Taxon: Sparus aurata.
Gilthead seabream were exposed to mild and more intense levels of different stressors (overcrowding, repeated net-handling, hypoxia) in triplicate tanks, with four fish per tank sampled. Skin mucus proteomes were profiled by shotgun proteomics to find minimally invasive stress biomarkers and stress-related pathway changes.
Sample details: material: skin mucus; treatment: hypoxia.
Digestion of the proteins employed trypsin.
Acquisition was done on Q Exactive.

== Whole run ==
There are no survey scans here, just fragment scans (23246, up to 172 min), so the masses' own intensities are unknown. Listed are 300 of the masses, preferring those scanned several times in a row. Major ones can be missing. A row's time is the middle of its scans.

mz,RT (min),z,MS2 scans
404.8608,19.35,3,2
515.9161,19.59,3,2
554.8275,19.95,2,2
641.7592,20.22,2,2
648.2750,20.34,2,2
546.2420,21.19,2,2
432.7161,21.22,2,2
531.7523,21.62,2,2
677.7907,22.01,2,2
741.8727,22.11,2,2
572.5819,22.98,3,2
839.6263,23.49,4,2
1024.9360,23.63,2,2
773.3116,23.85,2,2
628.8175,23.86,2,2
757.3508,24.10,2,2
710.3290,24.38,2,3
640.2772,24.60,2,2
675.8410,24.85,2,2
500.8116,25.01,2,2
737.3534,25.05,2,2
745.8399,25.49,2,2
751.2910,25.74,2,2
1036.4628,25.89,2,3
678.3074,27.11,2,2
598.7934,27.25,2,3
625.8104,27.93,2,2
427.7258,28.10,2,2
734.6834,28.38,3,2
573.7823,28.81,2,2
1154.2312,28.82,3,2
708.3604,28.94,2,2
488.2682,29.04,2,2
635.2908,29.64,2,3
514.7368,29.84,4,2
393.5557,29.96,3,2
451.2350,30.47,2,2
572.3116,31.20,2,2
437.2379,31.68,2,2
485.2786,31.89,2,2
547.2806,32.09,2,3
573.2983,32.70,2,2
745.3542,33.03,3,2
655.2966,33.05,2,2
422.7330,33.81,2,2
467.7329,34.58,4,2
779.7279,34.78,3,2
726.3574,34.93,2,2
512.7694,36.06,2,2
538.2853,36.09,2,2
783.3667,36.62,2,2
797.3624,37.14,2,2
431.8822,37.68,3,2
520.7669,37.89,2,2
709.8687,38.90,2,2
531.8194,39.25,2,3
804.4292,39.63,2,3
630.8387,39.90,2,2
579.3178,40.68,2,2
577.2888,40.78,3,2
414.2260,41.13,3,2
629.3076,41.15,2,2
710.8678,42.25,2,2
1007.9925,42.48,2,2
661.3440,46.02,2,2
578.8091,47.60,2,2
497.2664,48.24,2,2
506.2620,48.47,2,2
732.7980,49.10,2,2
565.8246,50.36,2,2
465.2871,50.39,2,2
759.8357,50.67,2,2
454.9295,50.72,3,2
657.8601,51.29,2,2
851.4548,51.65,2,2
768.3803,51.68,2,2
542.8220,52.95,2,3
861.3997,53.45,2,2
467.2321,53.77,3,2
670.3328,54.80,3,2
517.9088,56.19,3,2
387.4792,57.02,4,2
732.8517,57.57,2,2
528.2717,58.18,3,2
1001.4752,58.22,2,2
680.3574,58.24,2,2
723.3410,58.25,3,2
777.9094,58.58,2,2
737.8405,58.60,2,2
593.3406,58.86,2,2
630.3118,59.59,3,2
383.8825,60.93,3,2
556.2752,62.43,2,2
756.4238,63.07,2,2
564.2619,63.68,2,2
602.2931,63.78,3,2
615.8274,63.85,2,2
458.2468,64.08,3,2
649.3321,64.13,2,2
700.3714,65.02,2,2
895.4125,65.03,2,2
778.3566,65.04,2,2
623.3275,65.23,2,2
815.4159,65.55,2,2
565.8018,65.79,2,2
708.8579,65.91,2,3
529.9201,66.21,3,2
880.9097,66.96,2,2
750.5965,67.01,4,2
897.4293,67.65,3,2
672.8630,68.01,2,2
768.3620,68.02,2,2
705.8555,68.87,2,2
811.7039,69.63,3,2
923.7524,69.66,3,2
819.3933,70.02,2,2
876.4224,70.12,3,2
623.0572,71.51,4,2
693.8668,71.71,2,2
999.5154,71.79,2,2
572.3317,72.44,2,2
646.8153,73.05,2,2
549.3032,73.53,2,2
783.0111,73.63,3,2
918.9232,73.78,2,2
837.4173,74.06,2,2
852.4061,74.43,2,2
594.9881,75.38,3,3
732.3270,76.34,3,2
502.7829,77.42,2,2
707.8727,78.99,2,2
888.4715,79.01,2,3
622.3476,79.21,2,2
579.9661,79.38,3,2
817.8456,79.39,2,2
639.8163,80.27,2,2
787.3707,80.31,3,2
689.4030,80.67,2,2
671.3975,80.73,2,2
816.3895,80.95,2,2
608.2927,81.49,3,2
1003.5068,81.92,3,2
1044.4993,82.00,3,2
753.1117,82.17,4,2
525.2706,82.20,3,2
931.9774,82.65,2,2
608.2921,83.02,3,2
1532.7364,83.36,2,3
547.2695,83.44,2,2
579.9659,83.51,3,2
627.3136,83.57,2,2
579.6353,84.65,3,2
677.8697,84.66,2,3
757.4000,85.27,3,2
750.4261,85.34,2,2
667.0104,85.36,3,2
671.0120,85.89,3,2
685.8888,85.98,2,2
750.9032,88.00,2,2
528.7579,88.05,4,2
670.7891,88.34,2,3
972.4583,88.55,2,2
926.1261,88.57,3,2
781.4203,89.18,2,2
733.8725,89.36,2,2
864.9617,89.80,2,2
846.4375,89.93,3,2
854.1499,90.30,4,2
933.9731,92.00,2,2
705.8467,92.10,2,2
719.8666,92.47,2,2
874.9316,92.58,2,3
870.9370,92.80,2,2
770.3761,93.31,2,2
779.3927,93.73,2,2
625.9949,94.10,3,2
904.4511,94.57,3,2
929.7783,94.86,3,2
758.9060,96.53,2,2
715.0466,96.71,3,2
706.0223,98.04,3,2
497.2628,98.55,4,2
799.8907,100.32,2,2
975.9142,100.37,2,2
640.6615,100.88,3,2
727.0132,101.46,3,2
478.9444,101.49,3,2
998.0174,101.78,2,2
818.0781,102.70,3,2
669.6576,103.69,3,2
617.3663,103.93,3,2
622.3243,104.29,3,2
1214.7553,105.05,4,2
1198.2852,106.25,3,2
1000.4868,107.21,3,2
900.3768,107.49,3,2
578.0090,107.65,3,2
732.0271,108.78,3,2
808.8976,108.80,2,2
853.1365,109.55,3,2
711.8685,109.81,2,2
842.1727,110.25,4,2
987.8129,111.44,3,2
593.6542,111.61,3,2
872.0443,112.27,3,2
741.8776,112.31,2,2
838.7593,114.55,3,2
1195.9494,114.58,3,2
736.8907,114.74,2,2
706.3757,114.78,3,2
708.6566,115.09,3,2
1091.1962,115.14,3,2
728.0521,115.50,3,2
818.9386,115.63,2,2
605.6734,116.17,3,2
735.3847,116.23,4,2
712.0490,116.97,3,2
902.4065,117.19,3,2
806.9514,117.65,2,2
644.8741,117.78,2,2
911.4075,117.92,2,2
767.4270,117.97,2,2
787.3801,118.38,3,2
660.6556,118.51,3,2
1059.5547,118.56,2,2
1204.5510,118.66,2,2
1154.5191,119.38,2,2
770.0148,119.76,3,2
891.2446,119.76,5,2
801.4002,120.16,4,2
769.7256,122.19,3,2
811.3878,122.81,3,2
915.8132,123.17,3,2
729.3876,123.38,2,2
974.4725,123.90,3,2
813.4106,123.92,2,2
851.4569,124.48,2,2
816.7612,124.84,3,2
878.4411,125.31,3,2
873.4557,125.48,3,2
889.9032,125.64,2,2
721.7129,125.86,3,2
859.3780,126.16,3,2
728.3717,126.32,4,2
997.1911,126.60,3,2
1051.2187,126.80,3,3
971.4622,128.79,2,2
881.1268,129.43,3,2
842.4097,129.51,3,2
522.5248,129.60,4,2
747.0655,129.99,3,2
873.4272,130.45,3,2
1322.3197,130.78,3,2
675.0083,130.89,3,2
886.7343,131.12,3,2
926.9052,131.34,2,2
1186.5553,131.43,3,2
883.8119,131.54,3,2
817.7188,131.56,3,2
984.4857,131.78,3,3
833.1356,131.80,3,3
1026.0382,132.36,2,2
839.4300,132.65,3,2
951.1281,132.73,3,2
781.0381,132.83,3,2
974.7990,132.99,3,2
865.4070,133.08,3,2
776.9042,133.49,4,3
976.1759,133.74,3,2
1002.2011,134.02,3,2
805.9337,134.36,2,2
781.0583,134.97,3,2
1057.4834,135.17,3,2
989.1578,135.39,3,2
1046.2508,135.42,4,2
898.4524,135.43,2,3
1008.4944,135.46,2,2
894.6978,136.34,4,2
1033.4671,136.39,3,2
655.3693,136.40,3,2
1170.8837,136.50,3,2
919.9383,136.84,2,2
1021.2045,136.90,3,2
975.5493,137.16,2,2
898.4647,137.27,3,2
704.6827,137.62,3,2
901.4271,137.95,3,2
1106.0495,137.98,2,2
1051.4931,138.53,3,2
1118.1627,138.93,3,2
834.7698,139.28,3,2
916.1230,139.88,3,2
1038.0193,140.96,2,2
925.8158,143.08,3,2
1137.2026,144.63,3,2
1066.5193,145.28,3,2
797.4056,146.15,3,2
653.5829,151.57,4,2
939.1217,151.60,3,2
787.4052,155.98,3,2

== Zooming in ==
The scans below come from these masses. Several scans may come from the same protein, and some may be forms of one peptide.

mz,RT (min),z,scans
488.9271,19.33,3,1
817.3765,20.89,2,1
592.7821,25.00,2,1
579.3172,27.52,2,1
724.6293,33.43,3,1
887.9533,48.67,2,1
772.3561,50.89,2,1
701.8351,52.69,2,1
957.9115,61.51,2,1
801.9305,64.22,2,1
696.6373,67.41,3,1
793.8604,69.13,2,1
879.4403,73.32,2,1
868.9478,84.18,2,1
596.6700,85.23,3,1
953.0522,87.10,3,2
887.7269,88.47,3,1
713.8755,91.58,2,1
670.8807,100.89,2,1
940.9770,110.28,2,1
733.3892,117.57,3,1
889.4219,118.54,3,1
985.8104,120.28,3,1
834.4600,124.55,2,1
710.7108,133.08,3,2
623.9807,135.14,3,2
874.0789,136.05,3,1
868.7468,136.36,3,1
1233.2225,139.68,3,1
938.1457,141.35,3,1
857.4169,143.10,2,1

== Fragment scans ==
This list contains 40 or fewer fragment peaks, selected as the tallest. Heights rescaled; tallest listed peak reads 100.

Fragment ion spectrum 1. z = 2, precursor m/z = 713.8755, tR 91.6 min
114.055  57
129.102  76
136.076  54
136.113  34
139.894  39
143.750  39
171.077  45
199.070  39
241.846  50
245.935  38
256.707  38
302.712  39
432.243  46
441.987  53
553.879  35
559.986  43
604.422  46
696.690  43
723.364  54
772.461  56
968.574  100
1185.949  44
Putative IDs:
1. [+42.0106]-AESEPVLVQVGEK [0.90]
Source protein: Pseudouridylate synthase 7 homolog (PUS7, A0A671YT09)
Marked peaks:
b1	114.055
y1-H2O	129.102
y4	432.243
y7	772.461
y9	968.574

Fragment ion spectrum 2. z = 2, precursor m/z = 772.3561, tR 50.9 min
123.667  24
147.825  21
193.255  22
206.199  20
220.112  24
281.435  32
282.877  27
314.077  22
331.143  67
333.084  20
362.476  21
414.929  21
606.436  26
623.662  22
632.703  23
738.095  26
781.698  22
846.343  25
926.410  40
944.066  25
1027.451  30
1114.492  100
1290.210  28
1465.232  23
Putative IDs:
1. MAQVSTGSSQMGFGR [0.90]
Source protein: Epsin 2 (EPN2, A0A671YPJ9)
Marked peaks:
b3	331.143
y9	926.410
y10	1027.451
y11	1114.492

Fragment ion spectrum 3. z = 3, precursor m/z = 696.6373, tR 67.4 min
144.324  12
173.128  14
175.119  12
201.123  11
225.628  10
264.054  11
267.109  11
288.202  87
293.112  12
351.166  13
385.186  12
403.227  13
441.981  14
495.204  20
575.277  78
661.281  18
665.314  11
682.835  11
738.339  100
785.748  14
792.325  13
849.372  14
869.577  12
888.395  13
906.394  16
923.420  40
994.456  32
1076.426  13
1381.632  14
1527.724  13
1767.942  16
Putative IDs:
1. [-17.0265]-QKYEEMQSSAGQYGDDLR [0.99]
Source protein: Keratin 4 (LOC115583917, A0A671XAX9) (or a close relative)
Marked peaks:
y1	175.119
y2	288.202
internal-YE	293.112
b3-H2O	385.186
y3	403.227
b8-H2O++	495.204
y5	575.277
b5	661.281
y6	738.339
b6	792.325
y7-NH3	849.372
y8-NH3	906.394
y8	923.420
y9	994.456
b9-H2O	1076.426

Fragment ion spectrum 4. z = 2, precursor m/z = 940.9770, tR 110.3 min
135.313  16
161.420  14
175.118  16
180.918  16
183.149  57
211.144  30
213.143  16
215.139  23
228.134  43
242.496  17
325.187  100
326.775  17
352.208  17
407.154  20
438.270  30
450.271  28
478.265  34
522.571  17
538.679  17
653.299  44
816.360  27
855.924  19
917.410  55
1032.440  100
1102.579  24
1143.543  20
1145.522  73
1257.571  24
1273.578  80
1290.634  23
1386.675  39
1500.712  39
Putative IDs:
1. GLPLNLQIDTYSYNNR [0.99]
Source protein: Grainyhead-like transcription factor 1 (GRHL1, A0A671YQB3)
Marked peaks:
y1	175.118
internal-LP-CO	183.149
internal-LP	211.144
internal-LN	228.134
internal-PLN	325.187
internal-LPLN	438.270
b5-NH3	478.265
y5	653.299
y6	816.360
y14++	855.924
y7	917.410
y8	1032.440
y9	1145.522
y10	1273.578
y11	1386.675
y12	1500.712

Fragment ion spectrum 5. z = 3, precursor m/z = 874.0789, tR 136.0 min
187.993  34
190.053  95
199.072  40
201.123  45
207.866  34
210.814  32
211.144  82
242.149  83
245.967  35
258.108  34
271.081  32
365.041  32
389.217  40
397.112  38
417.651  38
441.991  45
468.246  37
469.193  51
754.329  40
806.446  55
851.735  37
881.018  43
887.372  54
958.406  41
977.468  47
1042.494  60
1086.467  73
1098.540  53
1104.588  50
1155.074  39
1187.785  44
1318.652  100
Putative IDs:
1. LQFVDM[+15.9949]ATGSLGQGLGAAC[+57.0215]GMAYTGK [0.60]
Source protein: Transketolase (TKTL2, A0A671UQV0), if the peptide is right
Marked peaks:
b2	242.149
b3	389.217
y4	468.246
y8	887.372
y9	958.406
y11	1086.467

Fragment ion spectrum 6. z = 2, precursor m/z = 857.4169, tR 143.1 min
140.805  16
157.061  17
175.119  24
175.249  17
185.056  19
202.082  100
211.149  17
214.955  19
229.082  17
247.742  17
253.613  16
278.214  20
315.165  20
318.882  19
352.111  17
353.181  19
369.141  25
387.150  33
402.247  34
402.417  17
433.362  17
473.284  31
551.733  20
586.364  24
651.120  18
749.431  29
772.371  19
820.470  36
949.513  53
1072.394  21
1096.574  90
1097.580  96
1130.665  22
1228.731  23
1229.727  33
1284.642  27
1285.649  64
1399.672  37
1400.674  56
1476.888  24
Putative IDs:
1. SNIDGMFEAYIANLR [0.99]
Source protein: Keratin 4 (LOC115583917, A0A671XAX9) (or a close relative)
Marked peaks:
y1	175.119
b2-NH3	185.056
b2	202.082
b3	315.165
y3	402.247
y4	473.284
y5	586.364
y6	749.431
y7	820.470
y8	949.513
y9	1096.574
y9 isotope	1097.580
y11	1284.642
y12	1399.672
y12 isotope	1400.674

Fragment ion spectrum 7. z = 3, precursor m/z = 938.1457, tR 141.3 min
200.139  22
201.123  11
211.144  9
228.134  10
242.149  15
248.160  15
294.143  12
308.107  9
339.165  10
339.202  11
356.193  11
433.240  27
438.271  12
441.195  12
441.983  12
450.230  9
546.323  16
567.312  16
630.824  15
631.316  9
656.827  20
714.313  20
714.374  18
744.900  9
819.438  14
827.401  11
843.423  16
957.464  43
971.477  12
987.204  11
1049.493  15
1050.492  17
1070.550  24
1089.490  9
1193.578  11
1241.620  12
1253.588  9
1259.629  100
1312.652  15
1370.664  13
Putative IDs:
1. VPLQEFENLQNLQPLDDC[+57.0215]LIGQTK [0.98]
Source protein: Protein tyrosine phosphatase non-receptor type 13 (PTPN13, A0A671VDI0)
Marked peaks:
internal-NL-CO	200.139
internal-PL	211.144
internal-NL	228.134
internal-LQ	242.149
y2	248.160
internal-PLQ	339.202
internal-NLQ	356.193
y4	433.240
b4	438.271
internal-PLDD	441.195
y5	546.323
b5	567.312
internal-PLDDC[+57.0215]L	714.313
b6	714.374
y7	819.438
b7	843.423
b8	957.464
y9	1049.493
y9 isotope	1050.492
b9	1070.550
y11-H2O	1241.620
y11	1259.629
b11	1312.652
y12-NH3	1370.664

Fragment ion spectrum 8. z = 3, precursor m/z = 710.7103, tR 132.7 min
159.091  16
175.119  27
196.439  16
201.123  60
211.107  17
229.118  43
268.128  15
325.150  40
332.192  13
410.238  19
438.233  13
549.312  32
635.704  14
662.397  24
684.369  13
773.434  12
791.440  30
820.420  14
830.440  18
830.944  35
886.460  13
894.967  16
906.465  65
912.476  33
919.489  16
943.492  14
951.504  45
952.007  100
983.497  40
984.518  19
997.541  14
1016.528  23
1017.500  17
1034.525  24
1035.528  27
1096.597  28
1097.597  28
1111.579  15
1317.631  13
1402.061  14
Putative IDs:
1. VELEARVDALQDEINFLR [0.99]
Source protein: Keratin 4 (LOC115583917, A0A671XAX9) (or a close relative)
Marked peaks:
y1	175.119
a2	201.123
b2-H2O	211.107
b2	229.118
y4	549.312
y5	662.397
y6-H2O	773.434
y6	791.440
y14++	830.440
y14++ isotope	830.944
y15++	894.967
y7	906.465
b8	912.476
y16++	951.504
y16++ isotope	952.007
y8-NH3	1017.500
y8	1034.525
y8 isotope	1035.528
b10	1096.597
b10 isotope	1097.597

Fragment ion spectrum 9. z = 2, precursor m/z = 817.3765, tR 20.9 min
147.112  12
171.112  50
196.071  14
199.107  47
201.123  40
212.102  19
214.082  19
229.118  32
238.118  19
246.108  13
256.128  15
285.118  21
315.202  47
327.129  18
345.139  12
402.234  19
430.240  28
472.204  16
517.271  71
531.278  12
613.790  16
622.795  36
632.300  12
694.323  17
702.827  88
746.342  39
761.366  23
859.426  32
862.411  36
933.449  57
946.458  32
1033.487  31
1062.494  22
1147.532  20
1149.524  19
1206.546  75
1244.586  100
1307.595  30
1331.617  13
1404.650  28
Putative IDs:
1. GSSASPNSSINDSPASR [0.99]
Source protein: GATA zinc finger domain containing 2Ab (GATAD2A, A0A671UCR2)
Marked peaks:
b3-H2O	214.082
internal-ASP-H2O	238.118
internal-SSA	246.108
internal-ASP	256.128
b4-H2O	285.118
y4	430.240
y5	517.271
y12-H2O++	613.790
y12++	622.795
y6	632.300
y7	746.342
y8	859.426
y9	946.458
y10	1033.487
y11	1147.532
y12	1244.586
y13	1331.617

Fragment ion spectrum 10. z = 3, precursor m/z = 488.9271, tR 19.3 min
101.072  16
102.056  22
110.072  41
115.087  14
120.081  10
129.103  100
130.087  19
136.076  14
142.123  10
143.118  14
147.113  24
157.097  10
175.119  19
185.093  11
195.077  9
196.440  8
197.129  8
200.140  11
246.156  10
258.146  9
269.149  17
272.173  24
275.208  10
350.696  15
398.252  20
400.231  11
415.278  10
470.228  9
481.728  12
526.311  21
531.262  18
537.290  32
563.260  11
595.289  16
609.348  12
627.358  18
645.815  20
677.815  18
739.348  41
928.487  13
Putative IDs:
1. RLQQTVSDHQPR [0.99]
Source protein: Advillin (AVIL, A0A671YD41)
Marked peaks:
Imm-Q	101.072
Imm-H	110.072
y1	175.119
y4++	269.149
y2	272.173
b3	398.252
y3	400.231
b4	526.311
y4	537.290
b5-H2O	609.348
b5	627.358
y6	739.348
b8	928.487

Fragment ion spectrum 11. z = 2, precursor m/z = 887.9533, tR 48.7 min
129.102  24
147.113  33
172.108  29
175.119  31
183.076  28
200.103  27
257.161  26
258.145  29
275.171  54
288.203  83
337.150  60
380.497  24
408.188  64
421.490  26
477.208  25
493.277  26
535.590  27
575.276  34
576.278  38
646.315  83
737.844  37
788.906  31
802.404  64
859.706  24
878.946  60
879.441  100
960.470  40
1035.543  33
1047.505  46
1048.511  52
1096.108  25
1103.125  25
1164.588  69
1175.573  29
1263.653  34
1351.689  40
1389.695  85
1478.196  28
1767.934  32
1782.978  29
Putative IDs:
1. QAGPASVELKDDAAFQK [0.90]
Source protein: Protein disulfide-isomerase (PDIA3, A0A671XUZ4)
Marked peaks:
y1-H2O	129.102
y1	147.113
a2	172.108
b2-NH3	183.076
b2	200.103
y2-H2O	257.161
y2-NH3	258.145
y2	275.171
b4-NH3	337.150
b5-NH3	408.188
y4	493.277
p-H2O++	878.946
p-NH3++	879.441
y9	1035.543
y10	1164.588
y11	1263.653

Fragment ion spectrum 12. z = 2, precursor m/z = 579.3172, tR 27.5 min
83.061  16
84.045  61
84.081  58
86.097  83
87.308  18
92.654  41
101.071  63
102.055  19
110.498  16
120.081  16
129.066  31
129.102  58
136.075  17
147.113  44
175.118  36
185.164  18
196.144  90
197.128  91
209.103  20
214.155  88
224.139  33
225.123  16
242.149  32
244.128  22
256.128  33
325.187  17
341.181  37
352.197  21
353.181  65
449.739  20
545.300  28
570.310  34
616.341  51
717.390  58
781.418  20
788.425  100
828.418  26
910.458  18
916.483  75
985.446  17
Putative IDs:
1. QIQATAEQIR [0.99]
Source protein: Ubiquitin associated protein 2b (LOC115581831, A0A671VN86)
Marked peaks:
Imm-E-H2O	84.045
Imm-L/I	86.097
a1	101.071
Imm-E	102.055
y1	175.118
a2	214.155
b2-H2O	224.139
b2-NH3	225.123
b2	242.149
internal-ATA	244.128
b3-H2O	352.197
b3-NH3	353.181
y8-H2O++	449.739
y4	545.300
p-H2O++	570.310
y5	616.341
y6	717.390
y7	788.425
y8	916.483

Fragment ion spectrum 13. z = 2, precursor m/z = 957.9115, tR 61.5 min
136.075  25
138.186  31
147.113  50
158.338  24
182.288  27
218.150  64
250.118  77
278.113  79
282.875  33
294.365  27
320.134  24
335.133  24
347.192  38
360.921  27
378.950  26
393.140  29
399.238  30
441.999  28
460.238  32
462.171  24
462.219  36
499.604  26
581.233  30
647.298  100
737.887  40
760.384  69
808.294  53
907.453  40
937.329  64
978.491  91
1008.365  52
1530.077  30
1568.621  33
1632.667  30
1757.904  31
Putative IDs:
1. NYDYDHEAFLGQDEAK [0.99]
Source protein: Calumenin a (CALU, A0A671UDV4)
Marked peaks:
Imm-Y	136.075
y1	147.113
y2	218.150
a2	250.118
b2	278.113
y3	347.192
b3	393.140
y4	462.219
y6	647.298
y7	760.384
b6	808.294
y8	907.453
b7	937.329
y9	978.491
b8	1008.365
b13	1568.621

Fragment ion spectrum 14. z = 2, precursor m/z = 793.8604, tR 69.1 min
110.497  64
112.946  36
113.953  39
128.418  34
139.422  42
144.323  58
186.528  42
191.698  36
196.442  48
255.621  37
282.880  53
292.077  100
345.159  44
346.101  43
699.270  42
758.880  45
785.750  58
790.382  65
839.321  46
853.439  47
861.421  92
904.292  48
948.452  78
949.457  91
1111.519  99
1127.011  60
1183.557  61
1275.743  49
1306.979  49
Putative IDs:
1. MC[+57.0215]LAYSAGATPMSAR [0.90]
Source protein: Ecm29 proteasome adaptor and scaffold (ECPAS, A0A671YKB3)
Marked peaks:
b2	292.077
internal-C[+57.0215]LA	345.159
y8	790.382
y9	861.421
y10	948.452
y10 isotope	949.457
y11	1111.519

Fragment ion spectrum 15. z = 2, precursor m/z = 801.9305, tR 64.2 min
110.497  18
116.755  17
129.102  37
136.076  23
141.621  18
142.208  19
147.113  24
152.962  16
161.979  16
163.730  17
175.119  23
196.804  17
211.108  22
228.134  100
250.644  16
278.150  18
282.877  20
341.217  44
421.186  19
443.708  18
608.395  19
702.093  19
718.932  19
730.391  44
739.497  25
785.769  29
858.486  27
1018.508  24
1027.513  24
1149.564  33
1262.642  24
Putative IDs:
1. LNIIMC[+57.0215]KPIVC[+57.0215]NK [0.99]
Source protein: Uncharacterized protein (A0A671UBK6)
Marked peaks:
y1-H2O	129.102
y1	147.113
b2-NH3	211.108
b2	228.134
b3	341.217
y3	421.186
y6	730.391
y7	858.486
y8	1018.508
y9	1149.564
y10	1262.642

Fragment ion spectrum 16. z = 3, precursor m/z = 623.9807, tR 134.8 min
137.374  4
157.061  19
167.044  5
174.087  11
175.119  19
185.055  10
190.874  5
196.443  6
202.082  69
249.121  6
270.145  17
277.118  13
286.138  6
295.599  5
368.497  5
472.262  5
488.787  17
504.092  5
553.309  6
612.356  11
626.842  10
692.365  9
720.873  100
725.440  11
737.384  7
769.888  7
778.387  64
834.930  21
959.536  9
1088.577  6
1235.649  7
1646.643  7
Putative IDs:
1. SNIDGMFEAYIANLRR [0.99]
Source protein: Keratin 4 (LOC115583917, A0A671XAX9) (or a close relative)
Marked peaks:
a2	174.087
y1	175.119
b2-NH3	185.055
b2	202.082
internal-FE-CO	249.121
internal-FE	277.118
internal-IDG	286.138
y8++	488.787
y9++	553.309
y5-NH3	612.356
y10++	626.842
y11++	692.365
y12++	720.873
y6-NH3	725.440
y13++	778.387
y14++	834.930
y8-NH3	959.536
y9-NH3	1088.577
y10-NH3	1235.649

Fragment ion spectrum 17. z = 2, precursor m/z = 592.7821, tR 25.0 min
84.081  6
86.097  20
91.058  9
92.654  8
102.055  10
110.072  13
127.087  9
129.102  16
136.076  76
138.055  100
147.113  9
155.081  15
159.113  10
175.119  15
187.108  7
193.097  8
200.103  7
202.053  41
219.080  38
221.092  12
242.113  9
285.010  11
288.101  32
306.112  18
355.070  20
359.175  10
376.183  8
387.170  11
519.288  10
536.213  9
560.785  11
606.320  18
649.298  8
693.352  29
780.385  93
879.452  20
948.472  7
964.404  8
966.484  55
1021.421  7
Putative IDs:
1. AM[+15.9949]SVSSSSSGIR [0.99]
Source protein: Keratin 4 (LOC115583917, A0A671XAX9) (or a close relative)
Marked peaks:
Imm-L/I	86.097
b2-CH4SO	155.081
internal-SV-CO	159.113
y1	175.119
internal-SV	187.108
b2	219.080
b3-CH4SO	242.113
b3-H2O	288.101
b3	306.112
b4-H2O	387.170
y5	519.288
p-CH4SO++	560.785
y6	606.320
y7	693.352
y8	780.385
y9	879.452
y10-H2O	948.472
y10	966.484

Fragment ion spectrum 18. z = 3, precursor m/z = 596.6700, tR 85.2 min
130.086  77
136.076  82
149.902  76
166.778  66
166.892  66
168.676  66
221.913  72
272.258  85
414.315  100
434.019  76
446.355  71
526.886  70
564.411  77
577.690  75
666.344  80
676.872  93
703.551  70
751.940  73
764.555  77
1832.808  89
Putative IDs:
1. REGIISLKQPLNYEK [0.60]
Source protein: Cadherin-12 (CDH18, A0A671VPZ4), if the peptide is right
Marked peaks:
y1-NH3	130.086
Imm-Y	136.076
y5	666.344
y13++	751.940

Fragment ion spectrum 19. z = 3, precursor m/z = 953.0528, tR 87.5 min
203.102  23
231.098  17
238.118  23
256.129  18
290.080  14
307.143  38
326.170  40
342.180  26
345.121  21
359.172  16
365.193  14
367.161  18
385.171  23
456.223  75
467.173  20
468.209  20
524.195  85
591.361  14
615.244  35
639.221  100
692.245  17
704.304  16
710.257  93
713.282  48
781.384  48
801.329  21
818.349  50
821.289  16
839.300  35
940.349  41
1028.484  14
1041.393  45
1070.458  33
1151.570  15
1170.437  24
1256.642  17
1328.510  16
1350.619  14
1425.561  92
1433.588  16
Putative IDs:
1. TTC[+57.0215]PPFNPLDC[+57.0215]EPGTETTEAN[+0.9840]GC[+57.0215]C[+57.0215]K [0.99]
Source protein: Uncharacterized protein (A0A671UBK6)
Marked peaks:
b2	203.102
internal-TE	231.098
internal-PGT-H2O	238.118
internal-PGT	256.129
internal-C[+57.0215]E	290.080
y2	307.143
internal-PLD	326.170
internal-PPF	342.180
b3-H2O	345.121
internal-PFN	359.172
internal-EPGT	385.171
internal-PPFN	456.223
y3	467.173
y4	524.195
internal-PLDC[+57.0215]E	615.244
y5	639.221
b6	704.304
y6	710.257
y13++	713.282
b7	818.349
y7-H2O	821.289
y7	839.300
y8	940.349
b9	1028.484
y9	1041.393
y10	1170.437
y12	1328.510
y13	1425.561

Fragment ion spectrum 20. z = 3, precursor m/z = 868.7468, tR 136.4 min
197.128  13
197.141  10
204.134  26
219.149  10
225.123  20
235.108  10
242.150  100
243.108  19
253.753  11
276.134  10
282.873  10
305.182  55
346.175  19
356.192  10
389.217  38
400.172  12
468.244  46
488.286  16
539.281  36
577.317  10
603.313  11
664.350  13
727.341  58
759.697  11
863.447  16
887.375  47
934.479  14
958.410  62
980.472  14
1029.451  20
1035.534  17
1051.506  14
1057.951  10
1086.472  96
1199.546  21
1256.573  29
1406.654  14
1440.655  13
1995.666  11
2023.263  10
Putative IDs:
1. LQFVDMATGSLGQGLGAAC[+57.0215]GMAYTGK [0.99]
Source protein: Transketolase (TKTL2, A0A671UQV0)
Marked peaks:
y2	204.134
b2-NH3	225.123
internal-AY	235.108
b2	242.150
internal-GQG	243.108
internal-QF	276.134
y3	305.182
internal-LGQG	356.192
b3	389.217
y4	468.244
b4	488.286
y5	539.281
b5	603.313
y7	727.341
y8	887.375
y9	958.410
y10	1029.451
y11	1086.472
y12	1199.546
y13	1256.573

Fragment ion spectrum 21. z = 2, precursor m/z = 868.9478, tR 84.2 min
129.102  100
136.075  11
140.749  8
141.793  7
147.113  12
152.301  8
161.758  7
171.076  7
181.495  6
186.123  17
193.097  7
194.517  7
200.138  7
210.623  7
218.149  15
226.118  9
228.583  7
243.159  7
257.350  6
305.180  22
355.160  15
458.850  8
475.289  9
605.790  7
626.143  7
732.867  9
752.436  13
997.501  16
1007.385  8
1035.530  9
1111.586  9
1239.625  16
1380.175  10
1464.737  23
Putative IDs:
1. SGKPQELMDLYGISAK [0.90]
Source protein: Transketolase (TKTL2, A0A671UQV0)
Marked peaks:
y1-H2O	129.102
Imm-Y	136.075
y1	147.113
y2-H2O	200.138
y2	218.149
y3	305.180
internal-PQE	355.160
y5	475.289
y13++	732.867
y9	997.501
y11	1239.625
y13	1464.737

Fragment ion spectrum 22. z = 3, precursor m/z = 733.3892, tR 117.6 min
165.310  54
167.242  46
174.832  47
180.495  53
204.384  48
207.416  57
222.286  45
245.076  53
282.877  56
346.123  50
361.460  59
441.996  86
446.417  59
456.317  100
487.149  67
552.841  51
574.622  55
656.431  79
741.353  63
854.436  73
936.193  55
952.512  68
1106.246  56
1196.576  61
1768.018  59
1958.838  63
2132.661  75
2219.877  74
Putative IDs:
1. SRDDGPIITEDELTSLPLVK [0.60]
Source protein: Protein tyrosine phosphatase non-receptor type 13 (PTPN13, A0A671VDI0), if the peptide is right
Marked peaks:
y4	456.317
y6	656.431
b7	741.353
b8	854.436

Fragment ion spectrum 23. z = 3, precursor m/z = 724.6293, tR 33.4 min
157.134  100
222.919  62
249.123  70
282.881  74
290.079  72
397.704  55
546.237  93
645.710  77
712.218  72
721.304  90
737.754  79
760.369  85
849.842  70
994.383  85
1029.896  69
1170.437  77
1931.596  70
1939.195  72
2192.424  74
Putative IDs:
1. IAC[+57.0215]EEEFSDSEDEGEGGRR [0.90]
Source protein: Histone deacetylase 1 (HDAC1, A0A671WHX6)
Marked peaks:
a2	157.134
y10++	546.237
y7	760.369
y15++	849.842
y17++	994.383
y18++	1029.896

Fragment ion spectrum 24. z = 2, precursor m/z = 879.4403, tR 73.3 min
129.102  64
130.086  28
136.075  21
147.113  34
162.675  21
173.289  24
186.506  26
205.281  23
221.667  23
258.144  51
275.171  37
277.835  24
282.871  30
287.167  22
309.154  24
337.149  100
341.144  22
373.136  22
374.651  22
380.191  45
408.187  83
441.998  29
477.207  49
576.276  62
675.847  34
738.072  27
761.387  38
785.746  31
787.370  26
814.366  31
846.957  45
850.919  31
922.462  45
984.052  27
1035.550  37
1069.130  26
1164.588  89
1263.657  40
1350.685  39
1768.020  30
Relative to scan 11, this peptide measures about 17.03 Da lighter. Shared peaks include scan 11's y1, y2, y9, y10 and y11.
Putative IDs:
1. [-17.0265]-QAGPASVELKDDAAFQK [0.99]
Source protein: Protein disulfide-isomerase (PDIA3, A0A671XUZ4)
Marked peaks:
y1-H2O	129.102
y1-NH3	130.086
y1	147.113
y2-NH3	258.144
y2	275.171
a4	309.154
b4	337.149
internal-DDAA	373.136
a5	380.191
b5	408.187
b6-H2O	477.207
b7-H2O	576.276
y12++	675.847
y8	922.462
y9	1035.550
y10	1164.588
y11	1263.657
y12	1350.685

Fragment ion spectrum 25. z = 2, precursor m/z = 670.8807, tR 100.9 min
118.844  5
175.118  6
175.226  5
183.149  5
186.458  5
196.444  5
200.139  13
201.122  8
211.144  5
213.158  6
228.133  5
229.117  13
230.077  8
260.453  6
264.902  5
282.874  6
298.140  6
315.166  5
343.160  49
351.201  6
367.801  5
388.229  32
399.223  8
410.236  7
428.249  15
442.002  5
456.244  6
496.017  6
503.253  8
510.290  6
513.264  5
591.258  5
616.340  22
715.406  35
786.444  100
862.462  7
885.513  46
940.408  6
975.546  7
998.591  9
Putative IDs:
1. LDNLVAVIDVNR [0.99]
Source protein: Transketolase (TKTL2, A0A671UQV0)
Marked peaks:
y1	175.118
internal-NL-CO	200.139
a2	201.122
internal-LV	213.158
internal-NL	228.133
b2	229.117
internal-DN	230.077
a3	315.166
b3	343.160
y3	388.229
internal-AVID	399.223
a4	428.249
b4	456.244
y4	503.253
y5	616.340
y6	715.406
y7	786.444
y8	885.513
y9	998.591

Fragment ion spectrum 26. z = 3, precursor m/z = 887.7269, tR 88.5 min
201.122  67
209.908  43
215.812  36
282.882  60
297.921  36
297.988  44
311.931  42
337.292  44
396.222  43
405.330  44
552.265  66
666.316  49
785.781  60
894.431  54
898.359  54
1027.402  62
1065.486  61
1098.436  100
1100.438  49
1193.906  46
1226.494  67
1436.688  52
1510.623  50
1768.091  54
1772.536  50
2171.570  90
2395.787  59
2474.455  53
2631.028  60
Putative IDs:
1. AENTHILDGNAADLQAEC[+57.0215]DAFEEK [0.90]
Source protein: Glucosamine-6-phosphate isomerase (GNPDA1, A0A671WXN5)
Marked peaks:
y4	552.265
b6	666.316
b8	894.431
y7	898.359
y8	1027.402
b10	1065.486
y9	1098.436
y10	1226.494

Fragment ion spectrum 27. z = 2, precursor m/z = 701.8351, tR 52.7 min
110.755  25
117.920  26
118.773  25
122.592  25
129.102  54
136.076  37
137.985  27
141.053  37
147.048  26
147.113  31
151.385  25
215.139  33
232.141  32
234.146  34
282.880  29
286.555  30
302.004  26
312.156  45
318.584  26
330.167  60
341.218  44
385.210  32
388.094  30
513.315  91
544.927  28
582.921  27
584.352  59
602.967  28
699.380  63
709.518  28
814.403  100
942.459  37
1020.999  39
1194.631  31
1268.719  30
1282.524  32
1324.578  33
Putative IDs:
1. LTDMQDDAPAIGR [0.99]
Source protein: Ecm29 proteasome adaptor and scaffold (ECPAS, A0A671YKB3)
Marked peaks:
b2	215.139
y2	232.141
b3-H2O	312.156
b3	330.167
y5	513.315
y6	584.352
y7	699.380
y8	814.403
y9	942.459

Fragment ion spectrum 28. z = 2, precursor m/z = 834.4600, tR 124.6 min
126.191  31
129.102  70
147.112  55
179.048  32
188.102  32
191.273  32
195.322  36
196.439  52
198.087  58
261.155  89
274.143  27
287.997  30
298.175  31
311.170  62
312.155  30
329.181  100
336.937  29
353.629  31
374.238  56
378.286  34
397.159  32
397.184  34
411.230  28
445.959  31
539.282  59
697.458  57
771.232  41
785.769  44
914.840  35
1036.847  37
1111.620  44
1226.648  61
Putative IDs:
1. QSIIDWNNPLIINK [0.99]
Source protein: Ecm29 proteasome adaptor and scaffold (ECPAS, A0A671YKB3)
Marked peaks:
y1-H2O	129.102
y1	147.112
a2	188.102
b2-H2O	198.087
y2	261.155
b3-H2O	311.170
b3-NH3	312.155
b3	329.181
y3	374.238
b5-H2O	539.282
y6	697.458
y9	1111.620
y10	1226.648

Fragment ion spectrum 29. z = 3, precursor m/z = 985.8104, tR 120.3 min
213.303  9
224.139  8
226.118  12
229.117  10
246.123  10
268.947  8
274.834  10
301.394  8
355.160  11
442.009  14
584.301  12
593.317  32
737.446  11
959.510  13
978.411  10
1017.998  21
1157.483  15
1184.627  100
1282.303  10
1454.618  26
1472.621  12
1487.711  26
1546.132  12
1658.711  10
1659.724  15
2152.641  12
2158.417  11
Putative IDs:
1. VEMGTSSHNDVDLSWIPQETLNQINK [0.60]
Source protein: Translocon-associated protein subunit alpha (SSR1, A0A671XAV7), if the peptide is right
Marked peaks:
internal-PQ	226.118
b2	229.117
internal-PQE	355.160
y10-NH3++	584.301
y8	959.510
b11	1157.483
y10	1184.627
b14-H2O	1454.618
b14	1472.621
b15	1658.711
b15 isotope	1659.724

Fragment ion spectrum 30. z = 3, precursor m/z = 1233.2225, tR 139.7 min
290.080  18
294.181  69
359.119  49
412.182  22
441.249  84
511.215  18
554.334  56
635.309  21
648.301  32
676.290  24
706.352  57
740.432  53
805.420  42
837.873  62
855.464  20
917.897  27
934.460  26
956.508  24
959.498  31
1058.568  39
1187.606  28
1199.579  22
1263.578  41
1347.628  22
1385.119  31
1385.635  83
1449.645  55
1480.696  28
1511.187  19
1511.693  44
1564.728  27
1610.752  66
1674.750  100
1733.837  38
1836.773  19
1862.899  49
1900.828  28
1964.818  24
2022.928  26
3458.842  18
Putative IDs: no peptide assigned

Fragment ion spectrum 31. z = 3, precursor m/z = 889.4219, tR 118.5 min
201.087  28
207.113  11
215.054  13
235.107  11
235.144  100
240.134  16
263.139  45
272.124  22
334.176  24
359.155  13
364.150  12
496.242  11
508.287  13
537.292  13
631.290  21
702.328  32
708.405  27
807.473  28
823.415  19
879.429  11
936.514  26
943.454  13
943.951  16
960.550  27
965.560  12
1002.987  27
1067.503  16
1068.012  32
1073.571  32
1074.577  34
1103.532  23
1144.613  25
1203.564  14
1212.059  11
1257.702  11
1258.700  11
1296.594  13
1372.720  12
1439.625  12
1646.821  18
Putative IDs:
1. VYAEAETQESADDLAHEVSLAVYR [0.90]
Source protein: Phosphoacetylglucosamine mutase (PGM3, A0A671X0C9)
Marked peaks:
internal-AE	201.087
internal-YA-CO	207.113
internal-YA	235.107
a2	235.144
b2	263.139
internal-AEA	272.124
b3	334.176
internal-ETQ	359.155
internal-YAE	364.150
y4	508.287
y9++	537.292
y6	708.405
y7	807.473
y15++	823.415
y16-NH3++	879.429
y8	936.514
y17-NH3++	943.454
y17-NH3++ isotope	943.951
y9	1073.571
y9 isotope	1074.577
y10	1144.613
y11	1257.702
y11 isotope	1258.700
y12	1372.720

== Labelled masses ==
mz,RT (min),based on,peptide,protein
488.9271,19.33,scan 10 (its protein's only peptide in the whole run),RLQQTVSDHQPR,AVIL (rests on one peptide)
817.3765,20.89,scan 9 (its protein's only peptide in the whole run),GSSASPNSSINDSPASR,GATAD2A (rests on one peptide)
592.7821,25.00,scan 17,AM[+15.9949]SVSSSSSGIR,Keratin 4 (A0A671XAX9) (or a close relative)
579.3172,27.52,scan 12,QIQATAEQIR,Ubiquitin associated protein 2b (A0A671VN86)
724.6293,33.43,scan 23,IAC[+57.0215]EEEFSDSEDEGEGGRR,HDAC1
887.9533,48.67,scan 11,QAGPASVELKDDAAFQK,PDIA3
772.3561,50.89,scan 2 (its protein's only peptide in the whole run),MAQVSTGSSQMGFGR,EPN2 (rests on one peptide)
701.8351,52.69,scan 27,LTDMQDDAPAIGR,ECPAS
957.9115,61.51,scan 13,NYDYDHEAFLGQDEAK,CALU
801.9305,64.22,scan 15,LNIIMC[+57.0215]KPIVC[+57.0215]NK,Uncharacterized protein (A0A671UBK6)
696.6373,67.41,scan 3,[-17.0265]-QKYEEMQSSAGQYGDDLR,Keratin 4 (A0A671XAX9) (or a close relative)
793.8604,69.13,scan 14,MC[+57.0215]LAYSAGATPMSAR,ECPAS
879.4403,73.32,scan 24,[-17.0265]-QAGPASVELKDDAAFQK,PDIA3
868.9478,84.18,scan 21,SGKPQELMDLYGISAK,TKTL2
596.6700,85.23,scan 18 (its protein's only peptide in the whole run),REGIISLKQPLNYEK (uncertain),"CDH18, if the peptide is right (rests on one peptide)"
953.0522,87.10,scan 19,TTC[+57.0215]PPFNPLDC[+57.0215]EPGTETTEAN[+0.9840]GC[+57.0215]C[+57.0215]K,Uncharacterized protein (A0A671UBK6)
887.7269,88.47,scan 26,AENTHILDGNAADLQAEC[+57.0215]DAFEEK,GNPDA1
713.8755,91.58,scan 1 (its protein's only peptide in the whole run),[+42.0106]-AESEPVLVQVGEK,PUS7 (rests on one peptide)
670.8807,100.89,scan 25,LDNLVAVIDVNR,TKTL2
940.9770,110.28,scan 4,GLPLNLQIDTYSYNNR,GRHL1
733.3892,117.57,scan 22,SRDDGPIITEDELTSLPLVK (uncertain),"PTPN13, if the peptide is right"
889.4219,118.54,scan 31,VYAEAETQESADDLAHEVSLAVYR,PGM3
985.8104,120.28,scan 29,VEMGTSSHNDVDLSWIPQETLNQINK (uncertain),"SSR1, if the peptide is right"
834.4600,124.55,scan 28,QSIIDWNNPLIINK,ECPAS
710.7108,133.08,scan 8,VELEARVDALQDEINFLR,Keratin 4 (A0A671XAX9) (or a close relative)
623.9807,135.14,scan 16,SNIDGMFEAYIANLRR,Keratin 4 (A0A671XAX9) (or a close relative)
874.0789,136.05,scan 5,LQFVDM[+15.9949]ATGSLGQGLGAAC[+57.0215]GMAYTGK (uncertain),"TKTL2, if the peptide is right"
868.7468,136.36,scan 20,LQFVDMATGSLGQGLGAAC[+57.0215]GMAYTGK,TKTL2
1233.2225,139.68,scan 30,unknown,-
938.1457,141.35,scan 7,VPLQEFENLQNLQPLDDC[+57.0215]LIGQTK,PTPN13
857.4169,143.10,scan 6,SNIDGMFEAYIANLR,Keratin 4 (A0A671XAX9) (or a close relative)

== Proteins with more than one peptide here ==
- Scans 3, 6, 8, 16 and 17: 5 peptides of Keratin 4 (LOC115583917, A0A671XAX9). These scans cover residues 8-19, 155-170, 229-246 and 305-322 of its 484 residues.
- Scans 14, 27 and 28: 3 peptides of Ecm29 proteasome adaptor and scaffold (ECPAS, A0A671YKB3). These scans cover residues 285-298 and 596-623 of its 1847 residues.
- Scans 15 and 19: 2 peptides of Uncharacterized protein (A0A671UBK6). These scans cover residues 830-842 and 910-934 of its 1041 residues.
- Scans 20, 21 and 25: 3 peptides of Transketolase (TKTL2, A0A671UQV0). These scans cover residues 115-140, 175-186 and 599-614 of its 626 residues. Scan 5 may belong here too.